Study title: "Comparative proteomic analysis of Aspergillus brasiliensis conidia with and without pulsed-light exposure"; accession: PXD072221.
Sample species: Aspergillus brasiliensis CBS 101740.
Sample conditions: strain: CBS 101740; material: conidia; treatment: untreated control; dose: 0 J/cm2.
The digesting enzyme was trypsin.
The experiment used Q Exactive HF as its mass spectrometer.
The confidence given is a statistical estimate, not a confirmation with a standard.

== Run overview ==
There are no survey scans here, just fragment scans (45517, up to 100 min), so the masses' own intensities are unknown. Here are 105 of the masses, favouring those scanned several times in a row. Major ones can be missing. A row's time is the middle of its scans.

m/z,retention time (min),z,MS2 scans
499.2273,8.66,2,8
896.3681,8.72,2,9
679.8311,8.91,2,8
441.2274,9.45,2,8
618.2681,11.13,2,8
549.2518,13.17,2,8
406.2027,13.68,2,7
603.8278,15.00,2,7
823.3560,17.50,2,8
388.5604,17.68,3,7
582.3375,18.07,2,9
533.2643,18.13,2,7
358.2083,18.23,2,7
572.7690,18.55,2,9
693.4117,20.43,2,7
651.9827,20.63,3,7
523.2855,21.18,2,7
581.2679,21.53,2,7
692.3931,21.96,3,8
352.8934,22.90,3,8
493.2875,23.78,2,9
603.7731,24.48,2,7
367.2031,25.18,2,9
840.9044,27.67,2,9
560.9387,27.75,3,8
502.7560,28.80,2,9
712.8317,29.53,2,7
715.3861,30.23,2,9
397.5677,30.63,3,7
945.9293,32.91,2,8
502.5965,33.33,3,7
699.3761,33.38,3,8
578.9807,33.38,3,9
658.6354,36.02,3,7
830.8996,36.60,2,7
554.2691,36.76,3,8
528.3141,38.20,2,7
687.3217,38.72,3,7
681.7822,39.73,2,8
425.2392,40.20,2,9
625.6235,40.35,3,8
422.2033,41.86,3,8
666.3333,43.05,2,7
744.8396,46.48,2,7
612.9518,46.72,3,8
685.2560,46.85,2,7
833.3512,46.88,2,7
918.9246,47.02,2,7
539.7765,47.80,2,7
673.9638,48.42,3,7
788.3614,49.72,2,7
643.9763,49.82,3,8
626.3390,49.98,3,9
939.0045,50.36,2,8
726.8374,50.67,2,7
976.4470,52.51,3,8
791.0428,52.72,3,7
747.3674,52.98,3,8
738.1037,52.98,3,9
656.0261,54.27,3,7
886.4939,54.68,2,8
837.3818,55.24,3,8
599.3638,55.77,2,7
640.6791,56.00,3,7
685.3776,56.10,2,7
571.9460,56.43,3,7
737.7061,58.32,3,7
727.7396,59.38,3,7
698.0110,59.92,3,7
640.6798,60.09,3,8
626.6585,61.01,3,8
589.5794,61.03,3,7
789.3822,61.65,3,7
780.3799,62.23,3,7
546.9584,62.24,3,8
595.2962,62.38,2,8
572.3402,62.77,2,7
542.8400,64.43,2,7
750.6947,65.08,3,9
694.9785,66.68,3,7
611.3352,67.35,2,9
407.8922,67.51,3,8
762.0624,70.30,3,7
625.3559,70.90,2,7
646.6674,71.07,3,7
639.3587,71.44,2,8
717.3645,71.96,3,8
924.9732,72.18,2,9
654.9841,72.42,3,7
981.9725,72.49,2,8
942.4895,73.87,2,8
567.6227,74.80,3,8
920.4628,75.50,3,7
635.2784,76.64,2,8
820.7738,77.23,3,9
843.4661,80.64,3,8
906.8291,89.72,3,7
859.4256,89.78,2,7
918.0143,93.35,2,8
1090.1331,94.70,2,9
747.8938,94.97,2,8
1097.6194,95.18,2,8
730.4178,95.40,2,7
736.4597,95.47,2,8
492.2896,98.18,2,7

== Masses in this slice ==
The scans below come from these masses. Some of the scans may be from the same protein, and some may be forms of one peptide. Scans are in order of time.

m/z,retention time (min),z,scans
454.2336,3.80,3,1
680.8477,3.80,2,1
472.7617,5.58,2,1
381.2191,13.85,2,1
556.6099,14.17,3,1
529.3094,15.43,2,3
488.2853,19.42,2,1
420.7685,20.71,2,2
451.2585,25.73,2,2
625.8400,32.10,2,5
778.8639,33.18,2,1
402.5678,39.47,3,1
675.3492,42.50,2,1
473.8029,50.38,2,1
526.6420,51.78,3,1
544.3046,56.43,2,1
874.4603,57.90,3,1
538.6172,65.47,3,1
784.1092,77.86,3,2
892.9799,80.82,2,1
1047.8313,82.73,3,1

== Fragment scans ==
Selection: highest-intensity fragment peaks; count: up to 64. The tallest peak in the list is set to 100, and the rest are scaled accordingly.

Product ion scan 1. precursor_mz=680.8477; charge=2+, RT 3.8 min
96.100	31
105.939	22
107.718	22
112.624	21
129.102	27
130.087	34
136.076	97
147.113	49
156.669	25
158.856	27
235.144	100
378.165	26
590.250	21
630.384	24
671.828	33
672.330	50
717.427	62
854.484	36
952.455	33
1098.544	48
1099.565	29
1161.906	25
Marked peaks: y(1) +K = 147.113; y(5) = 630.384; y(6) +S = 717.427; y(7) +H = 854.484; y(9) +DE = 1098.544; b(3) +YVD = 378.165; y(1)-H2O = 129.102; y(1)-NH3 = 130.087; a(2) = 235.144; p-H2O^2 = 671.828; p-NH3^2 = 672.330; immonium Y = 136.076
Possible identities:
1. YVDEHSKNQLK - 99%
Protein: 40S ribosomal protein S16 (ASPBRDRAFT_144840, A0A1L9UX61)

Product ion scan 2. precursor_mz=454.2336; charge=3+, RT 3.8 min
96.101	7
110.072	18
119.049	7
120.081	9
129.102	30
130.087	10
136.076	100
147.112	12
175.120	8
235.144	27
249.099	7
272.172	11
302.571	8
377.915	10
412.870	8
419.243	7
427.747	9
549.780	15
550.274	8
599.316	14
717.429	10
Marked peaks: y(1) +K = 147.112; y(6) = 717.429; y(7)^2 +H = 427.747; y(9)^2 +DE = 549.780; y(10)^2 +V = 599.316; y(1)-H2O = 129.102; y(1)-NH3 = 130.087; a(2) = 235.144; immonium H = 110.072; immonium Y = 136.076
Possible identities:
1. YVDEHSKNQLK - 99%
Protein: 40S ribosomal protein S16 (ASPBRDRAFT_144840, A0A1L9UX61)

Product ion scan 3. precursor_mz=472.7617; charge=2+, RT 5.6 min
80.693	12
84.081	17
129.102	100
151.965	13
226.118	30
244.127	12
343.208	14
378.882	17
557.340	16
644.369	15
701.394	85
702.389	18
Marked peaks: y(3) +PAR = 343.208; y(5) +TI = 557.340; y(6) +S = 644.369; y(7) +G = 701.394; b(2) +DK = 244.127; b(2)-H2O = 226.118; immonium K-NH3 = 84.081
Possible identities:
1. DKGSTIPAR - 99%
Protein: RNA helicase (ASPBRDRAFT_42964, A0A1L9UIZ0)

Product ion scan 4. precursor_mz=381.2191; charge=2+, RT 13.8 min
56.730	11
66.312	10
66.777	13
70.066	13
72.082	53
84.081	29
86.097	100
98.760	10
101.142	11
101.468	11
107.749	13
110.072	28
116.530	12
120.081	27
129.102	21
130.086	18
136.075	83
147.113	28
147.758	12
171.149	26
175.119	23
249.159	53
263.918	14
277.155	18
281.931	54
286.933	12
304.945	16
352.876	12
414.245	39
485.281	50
Marked peaks: y(1) +R = 175.119; y(4) +PAA = 414.245; y(5) +A = 485.281; b(2) +YL = 277.155; a(2) = 249.159; immonium P = 70.066; immonium L/I = 86.097; immonium Y = 136.075
Possible identities:
1. YLAPAAR - 45%
2. other - 55%
Protein: Lon protease homolog, mitochondrial (PIM1, A0A1L9UXC6), if the peptide is right

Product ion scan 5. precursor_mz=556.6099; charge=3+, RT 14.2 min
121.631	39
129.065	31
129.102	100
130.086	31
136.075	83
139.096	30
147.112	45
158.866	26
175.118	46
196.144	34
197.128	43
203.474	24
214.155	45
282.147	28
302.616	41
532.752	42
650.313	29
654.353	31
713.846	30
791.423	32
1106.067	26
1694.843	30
Marked peaks: y(1) +K = 147.112; y(5) = 654.353; y(6) +H = 791.423; y(9)^2 +SDA = 532.752; y(13)^2 = 713.846; y(1)-H2O = 129.102; y(1)-NH3 = 130.086; b(3)-NH3 = 282.147; a(2) = 214.155; int. GA = 129.065; immonium Y = 136.075
Possible identities:
1. QIGAAYSDAHIQHEK - 90%
Protein: RNA helicase (ASPBRDRAFT_42964, A0A1L9UIZ0)

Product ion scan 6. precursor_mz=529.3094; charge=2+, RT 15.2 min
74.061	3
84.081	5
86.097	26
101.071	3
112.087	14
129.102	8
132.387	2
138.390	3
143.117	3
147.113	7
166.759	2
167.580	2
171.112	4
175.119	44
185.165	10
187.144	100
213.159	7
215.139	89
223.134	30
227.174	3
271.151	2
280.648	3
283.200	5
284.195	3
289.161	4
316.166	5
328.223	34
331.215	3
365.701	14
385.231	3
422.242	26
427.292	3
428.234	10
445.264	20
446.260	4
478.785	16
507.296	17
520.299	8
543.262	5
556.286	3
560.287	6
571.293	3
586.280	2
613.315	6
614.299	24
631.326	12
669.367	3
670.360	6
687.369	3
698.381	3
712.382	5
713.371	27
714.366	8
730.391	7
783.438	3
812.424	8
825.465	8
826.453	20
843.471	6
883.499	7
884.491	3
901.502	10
Marked peaks: y(1) +R = 175.119; y(2) +R = 331.215; y(3) +N = 445.264; y(4) +D = 560.287; y(4)^2 = 280.648; y(5) +A = 631.326; y(5)^2 = 316.166; y(6) +V = 730.391; y(6)^2 = 365.701; y(7) +L = 843.471; y(7)^2 = 422.242; y(8)^2 +L = 478.785; b(2) +TL = 215.139; b(3) +L = 328.223; b(4) +V = 427.292; b(8) = 883.499; y(3)-NH3 = 428.234; y(4)-NH3 = 543.262; y(5)-H2O = 613.315; y(5)-NH3 = 614.299; y(6)-H2O = 712.382; y(6)-NH3 = 713.371; y(7)-H2O = 825.465; y(7)-NH3 = 826.453; a(1) = 74.061; a(2) = 187.144; p-H2O^2 = 520.299; int. VA-CO = 143.117; int. VA = 171.112; int. LV-CO = 185.165; int. LV = 213.159; int. LL = 227.174; int. NR = 271.151; int. LVA = 284.195; immonium L/I = 86.097; immonium R-NH3 = 112.087
Possible identities:
1. TLLVADNRR - 99%
Protein: 40S ribosomal protein S16 (ASPBRDRAFT_144840, A0A1L9UX61)

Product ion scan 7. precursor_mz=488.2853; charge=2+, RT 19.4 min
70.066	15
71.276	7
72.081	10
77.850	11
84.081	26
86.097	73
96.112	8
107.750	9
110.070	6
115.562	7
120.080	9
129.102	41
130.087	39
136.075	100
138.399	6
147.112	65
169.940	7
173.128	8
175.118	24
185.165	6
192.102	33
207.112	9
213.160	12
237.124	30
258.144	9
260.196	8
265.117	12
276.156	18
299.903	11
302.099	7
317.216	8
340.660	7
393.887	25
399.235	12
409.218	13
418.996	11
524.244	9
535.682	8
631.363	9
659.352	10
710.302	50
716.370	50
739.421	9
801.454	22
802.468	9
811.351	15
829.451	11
Marked peaks: y(1) +K = 147.112; y(2) +I = 260.196; y(3) +G = 317.216; b(3) +RLE = 399.235; b(5) +PY = 659.352; b(6) +G = 716.370; b(7) +I = 829.451; y(1)-H2O = 129.102; y(1)-NH3 = 130.087; y(7)-H2O = 801.454; immonium P = 70.066; immonium K-NH3 = 84.081; immonium L/I = 86.097; immonium Y = 136.075
Possible identities:
1. RLEPYGIK - 55%
2. other - 45%
Protein: RNA helicase (ASPBRDRAFT_42964, A0A1L9UIZ0), if the peptide is right

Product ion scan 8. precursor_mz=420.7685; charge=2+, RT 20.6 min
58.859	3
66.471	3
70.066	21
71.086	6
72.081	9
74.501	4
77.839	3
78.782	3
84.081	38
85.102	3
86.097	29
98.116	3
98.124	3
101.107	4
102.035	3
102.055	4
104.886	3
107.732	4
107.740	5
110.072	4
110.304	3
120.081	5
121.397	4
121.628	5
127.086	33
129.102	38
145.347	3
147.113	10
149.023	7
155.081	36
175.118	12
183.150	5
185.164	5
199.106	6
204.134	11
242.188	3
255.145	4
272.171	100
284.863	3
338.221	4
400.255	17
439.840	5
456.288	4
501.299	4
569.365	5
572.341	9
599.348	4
Marked peaks: y(1) +R = 175.118; y(2) +P = 272.171; y(5) +VLD = 599.348; b(2) +KL = 242.188; b(5) +VLD = 569.365; y(2)-NH3 = 255.145; a(1) = 101.107; immonium P = 70.066; immonium V = 72.081; immonium K-NH3 = 84.081; immonium L/I = 86.097
Possible identities:
1. KLVLDPR - 70%
2. other - 30%
Protein: Enoyl reductase (ER) domain-containing protein (ASPBRDRAFT_28578, A0A1L9UNP7), if the peptide is right

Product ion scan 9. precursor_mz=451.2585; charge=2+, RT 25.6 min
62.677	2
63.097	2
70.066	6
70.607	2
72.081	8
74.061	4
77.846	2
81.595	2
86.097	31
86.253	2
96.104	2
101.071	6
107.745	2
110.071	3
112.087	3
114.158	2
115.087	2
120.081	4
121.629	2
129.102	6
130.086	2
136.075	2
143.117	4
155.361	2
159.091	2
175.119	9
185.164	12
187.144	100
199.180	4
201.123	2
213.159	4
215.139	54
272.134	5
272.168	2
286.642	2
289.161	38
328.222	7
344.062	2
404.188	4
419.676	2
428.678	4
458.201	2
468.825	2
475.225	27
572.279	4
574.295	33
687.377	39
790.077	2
Against scan 6, this peptide measures about 156.10 Da lighter. Shared peaks include scan 6's b(2), b(3) and y(1). Moved by the same mass: that scan's y(3) to 289.161 (y(2) here), y(4) to 404.188 (y(3) here), y(5) to 475.225 (y(4) here), y(6) to 574.295 (y(5) here), y(7) to 687.377 (y(6) here).
Marked peaks: y(1) +R = 175.119; y(2) +N = 289.161; y(3) +D = 404.188; y(4) +A = 475.225; y(5) +V = 574.295; y(6) +L = 687.377; b(2) +TL = 215.139; b(3) +L = 328.222; y(2)-NH3 = 272.134; y(4)-NH3 = 458.201; a(1) = 74.061; a(2) = 187.144; int. LV-CO = 185.164; int. LV = 213.159; immonium V = 72.081; immonium L/I = 86.097; immonium R-NH3 = 112.087
Possible identities:
1. TLLVADNR - 99%
Protein: 40S ribosomal protein S16 (ASPBRDRAFT_144840, A0A1L9UX61)

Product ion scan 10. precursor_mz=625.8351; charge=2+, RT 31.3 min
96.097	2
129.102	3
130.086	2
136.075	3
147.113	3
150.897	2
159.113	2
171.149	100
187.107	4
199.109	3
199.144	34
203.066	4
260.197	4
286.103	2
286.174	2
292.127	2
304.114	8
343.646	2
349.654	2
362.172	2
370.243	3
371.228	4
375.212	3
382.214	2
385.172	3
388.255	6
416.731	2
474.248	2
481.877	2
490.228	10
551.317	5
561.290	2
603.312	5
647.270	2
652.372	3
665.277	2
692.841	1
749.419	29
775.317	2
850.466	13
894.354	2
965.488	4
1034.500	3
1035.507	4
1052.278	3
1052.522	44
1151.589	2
Marked peaks: y(1) +K = 147.113; y(2) +L = 260.197; y(3) +Q = 388.255; y(4) +Y = 551.317; y(5) +T = 652.372; y(6) +P = 749.419; y(6)^2 = 375.212; y(7) +T = 850.466; y(8) +D = 965.488; y(9) +S = 1052.522; y(10) +V = 1151.589; b(2) +VV = 199.144; b(3) +S = 286.174; y(1)-H2O = 129.102; y(1)-NH3 = 130.086; y(3)-H2O = 370.243; y(3)-NH3 = 371.228; y(7)-H2O^2 = 416.731; y(8)-H2O^2 = 474.248; y(9)-NH3 = 1035.507; a(2) = 171.149; int. VS-CO = 159.113; int. VS = 187.107; int. TP = 199.109; int. SD = 203.066; int. SDT-H2O = 286.103; int. YQ = 292.127; int. SDT = 304.114; int. PTY = 362.172; int. PTYQ = 490.228; int. PTYQL = 603.312; immonium Y = 136.075
Possible identities:
1. VVSDTPTYQLK - 99%
Protein: Enoyl reductase (ER) domain-containing protein (ASPBRDRAFT_28578, A0A1L9UNP7)

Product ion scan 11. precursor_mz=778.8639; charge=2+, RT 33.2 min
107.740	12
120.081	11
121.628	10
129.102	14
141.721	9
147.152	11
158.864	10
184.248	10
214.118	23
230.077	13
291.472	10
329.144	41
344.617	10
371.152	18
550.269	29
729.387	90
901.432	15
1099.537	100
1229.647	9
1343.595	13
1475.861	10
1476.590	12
Marked peaks: y(7) = 729.387; y(9) +GD = 901.432; y(11) +PT = 1099.537; y(11)^2 = 550.269; y(13) +DE = 1343.595; b(2) +VN = 214.118; b(3) +D = 329.144; int. ND = 230.077; int. PTGD = 371.152
Possible identities:
1. VNDEPTGDPESLAGR - 90%
Protein: RNA helicase (ASPBRDRAFT_42964, A0A1L9UIZ0)

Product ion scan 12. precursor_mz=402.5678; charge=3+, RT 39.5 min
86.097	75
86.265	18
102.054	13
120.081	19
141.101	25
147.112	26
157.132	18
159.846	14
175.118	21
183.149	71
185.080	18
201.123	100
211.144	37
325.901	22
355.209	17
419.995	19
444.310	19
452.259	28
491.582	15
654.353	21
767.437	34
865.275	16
Marked peaks: y(1) +K = 147.112; y(3) +HA = 355.209; y(4) +P = 452.259; y(6) +TT = 654.353; y(7) +I = 767.437; a(2) = 201.123; int. LP-CO = 183.149; int. LP = 211.144; immonium L/I = 86.097
Possible identities:
1. DLPIITTPHAK - 90%
Protein: Metallo-beta-lactamase domain-containing protein (ASPBRDRAFT_121836, A0A1L9UQM5)

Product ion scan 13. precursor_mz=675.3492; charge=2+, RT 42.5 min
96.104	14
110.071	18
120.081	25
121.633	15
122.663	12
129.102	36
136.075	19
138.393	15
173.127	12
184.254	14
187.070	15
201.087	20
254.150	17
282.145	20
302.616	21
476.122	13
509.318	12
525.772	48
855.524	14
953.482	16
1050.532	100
Marked peaks: y(8) = 953.482; y(9) +P = 1050.532; y(9)^2 = 525.772; b(2) +(ac)-AS = 201.087; y(1)-H2O = 129.102; b(3)-H2O = 282.145; immonium F = 120.081
Possible identities:
1. (ac)-ASVPSVQC(cam)FGKK - 90%
Protein: 40S ribosomal protein S16 (ASPBRDRAFT_144840, A0A1L9UX61)

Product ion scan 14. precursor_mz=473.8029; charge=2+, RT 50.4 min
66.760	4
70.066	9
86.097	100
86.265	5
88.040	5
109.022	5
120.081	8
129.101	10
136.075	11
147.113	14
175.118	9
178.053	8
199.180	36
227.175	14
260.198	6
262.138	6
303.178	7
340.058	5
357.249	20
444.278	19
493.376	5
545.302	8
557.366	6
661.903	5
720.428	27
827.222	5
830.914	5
Marked peaks: y(1) +K = 147.113; y(2) +L = 260.198; y(3) +P = 357.249; y(4) +S = 444.278; y(5) +I = 557.366; y(6) +Y = 720.428; b(2) +II = 227.175; y(1)-H2O = 129.101; a(2) = 199.180; immonium P = 70.066; immonium L/I = 86.097; immonium Y = 136.075
Possible identities:
1. IIYISPLK - 99%
Protein: RNA helicase (ASPBRDRAFT_42964, A0A1L9UIZ0)

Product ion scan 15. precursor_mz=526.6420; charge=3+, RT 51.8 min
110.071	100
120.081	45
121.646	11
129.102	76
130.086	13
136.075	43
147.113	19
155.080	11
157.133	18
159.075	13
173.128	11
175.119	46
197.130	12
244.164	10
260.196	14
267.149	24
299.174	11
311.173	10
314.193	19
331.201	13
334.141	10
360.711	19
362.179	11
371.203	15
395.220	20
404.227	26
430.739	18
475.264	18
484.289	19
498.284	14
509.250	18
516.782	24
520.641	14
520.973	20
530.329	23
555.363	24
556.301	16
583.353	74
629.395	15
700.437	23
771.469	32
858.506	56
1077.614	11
Marked peaks: y(1) +R = 175.119; y(4) +ILE = 530.329; y(5) +V = 629.395; y(6) +A = 700.437; y(7) +A = 771.469; y(8) +S = 858.506; y(9)^2 +H = 498.284; b(3) +RVD = 371.203; b(4) +L = 484.289; b(5) +V = 583.353; b(6)^2 +H = 360.711; b(7)^2 +S = 404.227; b(9)^2 +AA = 475.264; y(10)-NH3 = 1077.614; b(2)-NH3^2 = 120.081; b(7)-H2O^2 = 395.220; b(8)-H2O^2 = 430.739; a(5) = 555.363; p-H2O^3 = 520.641; int. SA = 159.075; immonium H = 110.071; p-H2O^3 isotope = 520.973
Possible identities:
1. RVDLVHSAAVILER - 99%
Protein: RNA helicase (ASPBRDRAFT_42964, A0A1L9UIZ0)

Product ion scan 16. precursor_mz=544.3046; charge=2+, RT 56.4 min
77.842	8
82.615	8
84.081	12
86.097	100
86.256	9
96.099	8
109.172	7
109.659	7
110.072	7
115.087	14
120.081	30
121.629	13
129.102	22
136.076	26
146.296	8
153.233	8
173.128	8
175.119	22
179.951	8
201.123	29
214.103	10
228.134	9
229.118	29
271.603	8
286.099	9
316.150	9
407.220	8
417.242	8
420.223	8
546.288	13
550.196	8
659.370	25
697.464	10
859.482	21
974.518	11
Marked peaks: y(1) +R = 175.119; y(3) +EI = 417.242; y(4) +E = 546.288; y(5) +I = 659.370; y(7) +SL = 859.482; y(8) +D = 974.518; b(2) +ID = 229.118; b(3) +S = 316.150; a(2) = 201.123; immonium L/I = 86.097
Possible identities:
1. IDSLIEEIR - 99%
Protein: Phosphoglycerate mutase (ASPBRDRAFT_207095, A0A1L9UJ92)

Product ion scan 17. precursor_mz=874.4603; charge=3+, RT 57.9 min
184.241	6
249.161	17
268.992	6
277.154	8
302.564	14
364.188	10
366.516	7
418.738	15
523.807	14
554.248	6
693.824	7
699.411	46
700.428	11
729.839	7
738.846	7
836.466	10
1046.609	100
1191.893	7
Marked peaks: no assignments
Possible identities: not identified

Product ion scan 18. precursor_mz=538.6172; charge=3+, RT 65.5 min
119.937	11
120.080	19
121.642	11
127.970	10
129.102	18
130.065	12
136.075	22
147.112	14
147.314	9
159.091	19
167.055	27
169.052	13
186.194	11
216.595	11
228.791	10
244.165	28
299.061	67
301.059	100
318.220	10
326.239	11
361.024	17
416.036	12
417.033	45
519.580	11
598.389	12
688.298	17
Marked peaks: y(1) +K = 147.112; y(2) +P = 244.165; y(5) +ILQ = 598.389; b(6) = 688.298; y(1)-H2O = 129.102; immonium W = 159.091
Possible identities:
1. M(ox)LPSNEAAWILQPK - 90%
Protein: Enoyl reductase (ER) domain-containing protein (ASPBRDRAFT_28578, A0A1L9UNP7)

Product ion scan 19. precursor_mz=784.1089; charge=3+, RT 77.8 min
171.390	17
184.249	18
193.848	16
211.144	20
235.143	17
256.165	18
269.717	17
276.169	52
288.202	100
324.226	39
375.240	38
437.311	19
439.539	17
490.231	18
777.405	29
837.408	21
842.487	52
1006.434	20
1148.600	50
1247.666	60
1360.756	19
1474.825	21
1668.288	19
Marked peaks: y(2) +IR = 288.202; y(11) = 1148.600; y(12) +V = 1247.666; y(13) +I = 1360.756; y(16)^2 +PLL = 842.487; b(2) +FK = 276.169; b(3) +V = 375.240; int. PL = 211.144; int. PLL = 324.226; int. PLLI = 437.311
Possible identities:
1. FKVYEPLLIVGADKFAGVDIR - 90%
Protein: 40S ribosomal protein S16 (ASPBRDRAFT_144840, A0A1L9UX61)

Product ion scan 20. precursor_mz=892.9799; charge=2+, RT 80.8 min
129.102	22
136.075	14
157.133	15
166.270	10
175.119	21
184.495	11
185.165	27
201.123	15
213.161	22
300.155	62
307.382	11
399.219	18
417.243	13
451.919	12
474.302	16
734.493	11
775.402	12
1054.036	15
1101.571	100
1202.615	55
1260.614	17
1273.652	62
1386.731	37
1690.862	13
Marked peaks: y(1) +R = 175.119; y(4) +VLS = 474.302; y(6) +WD = 775.402; y(9) +PTQ = 1101.571; y(10) +T = 1202.615; y(11) +A = 1273.652; y(12) +L = 1386.731; b(3) +ADL = 300.155; b(4) +V = 399.219; int. LV-CO = 185.165; int. LS = 201.123; int. LV = 213.161
Possible identities:
1. ADLVLATPTQWDVLSR - 99%
Protein: RNA helicase (ASPBRDRAFT_42964, A0A1L9UIZ0)

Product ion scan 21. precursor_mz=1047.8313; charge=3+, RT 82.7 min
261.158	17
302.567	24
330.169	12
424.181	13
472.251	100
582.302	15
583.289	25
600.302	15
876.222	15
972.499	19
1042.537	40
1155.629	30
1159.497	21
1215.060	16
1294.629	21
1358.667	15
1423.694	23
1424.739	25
Marked peaks: y(3) +GGK = 261.158; y(5) +PN = 472.251; y(6) +Q = 600.302; y(10) = 1042.537; y(11) +I = 1155.629; y(6)-NH3 = 583.289
Possible identities:
1. SLGPYDYIM(ox)TASGDAN(deam)GANAISEILQPNGGK - 30%
2. SLGPYDYIM(ox)TASGDANGANAISEILQPNGGK with an M+1 precursor - 20%
3. SLGPYDYIM(ox)TASGDANGAN(deam)AISEILQPNGGK - 5%
4. other - 45%
Protein: Enoyl reductase (ER) domain-containing protein (ASPBRDRAFT_28578, A0A1L9UNP7), if the peptide is right

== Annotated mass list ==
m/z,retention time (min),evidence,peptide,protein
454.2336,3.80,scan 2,YVDEHSKNQLK,40S ribosomal protein S16 (A0A1L9UX61)
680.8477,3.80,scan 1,YVDEHSKNQLK,40S ribosomal protein S16 (A0A1L9UX61)
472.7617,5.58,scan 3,DKGSTIPAR,RNA helicase (A0A1L9UIZ0)
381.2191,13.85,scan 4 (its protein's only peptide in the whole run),YLAPAAR (only a guess),"PIM1, if the peptide is right (rests on one peptide)"
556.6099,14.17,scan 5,QIGAAYSDAHIQHEK,RNA helicase (A0A1L9UIZ0)
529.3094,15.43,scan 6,TLLVADNRR,40S ribosomal protein S16 (A0A1L9UX61)
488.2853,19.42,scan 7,RLEPYGIK (uncertain),"RNA helicase (A0A1L9UIZ0), if the peptide is right"
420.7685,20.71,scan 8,KLVLDPR (uncertain),"Enoyl reductase (ER) domain-containing protein (A0A1L9UNP7), if the peptide is right"
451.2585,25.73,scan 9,TLLVADNR,40S ribosomal protein S16 (A0A1L9UX61)
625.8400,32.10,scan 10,VVSDTPTYQLK,Enoyl reductase (ER) domain-containing protein (A0A1L9UNP7)
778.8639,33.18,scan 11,VNDEPTGDPESLAGR,RNA helicase (A0A1L9UIZ0)
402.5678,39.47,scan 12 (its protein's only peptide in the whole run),DLPIITTPHAK,Metallo-beta-lactamase domain-containing protein (A0A1L9UQM5) (rests on one peptide)
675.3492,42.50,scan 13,(ac)-ASVPSVQC(cam)FGKK,40S ribosomal protein S16 (A0A1L9UX61)
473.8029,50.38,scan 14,IIYISPLK,RNA helicase (A0A1L9UIZ0)
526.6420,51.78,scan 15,RVDLVHSAAVILER,RNA helicase (A0A1L9UIZ0)
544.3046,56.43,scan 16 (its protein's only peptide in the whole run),IDSLIEEIR,Phosphoglycerate mutase (A0A1L9UJ92) (rests on one peptide)
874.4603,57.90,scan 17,not assigned,-
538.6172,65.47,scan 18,M(ox)LPSNEAAWILQPK,Enoyl reductase (ER) domain-containing protein (A0A1L9UNP7)
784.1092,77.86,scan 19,FKVYEPLLIVGADKFAGVDIR,40S ribosomal protein S16 (A0A1L9UX61)
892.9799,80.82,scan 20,ADLVLATPTQWDVLSR,RNA helicase (A0A1L9UIZ0)
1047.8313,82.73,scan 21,SLGPYDYIM(ox)TASGDAN(deam)GANAISEILQPNGGK (only a guess),"Enoyl reductase (ER) domain-containing protein (A0A1L9UNP7), if the peptide is right"

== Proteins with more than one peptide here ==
- Scans 1, 2, 6, 9, 13 and 19: 5 peptides of 40S ribosomal protein S16 (ASPBRDRAFT_144840, A0A1L9UX61). These scans cover residues 2-13, 46-66, 96-106 and 115-123 of its 143 residues.
- Scans 3, 5, 11, 14, 15 and 20: 6 peptides of RNA helicase (ASPBRDRAFT_42964, A0A1L9UIZ0). These scans cover residues 29-43, 296-304, 314-328, 593-600, 1009-1022 and 1481-1496 of its 2213 residues. Scan 7 may belong here too.
- Scans 10 and 18: 2 peptides of Enoyl reductase (ER) domain-containing protein (ASPBRDRAFT_28578, A0A1L9UNP7). These scans cover residues 1-14 and 86-96 of its 338 residues. Scans 8 and 21 may belong here too.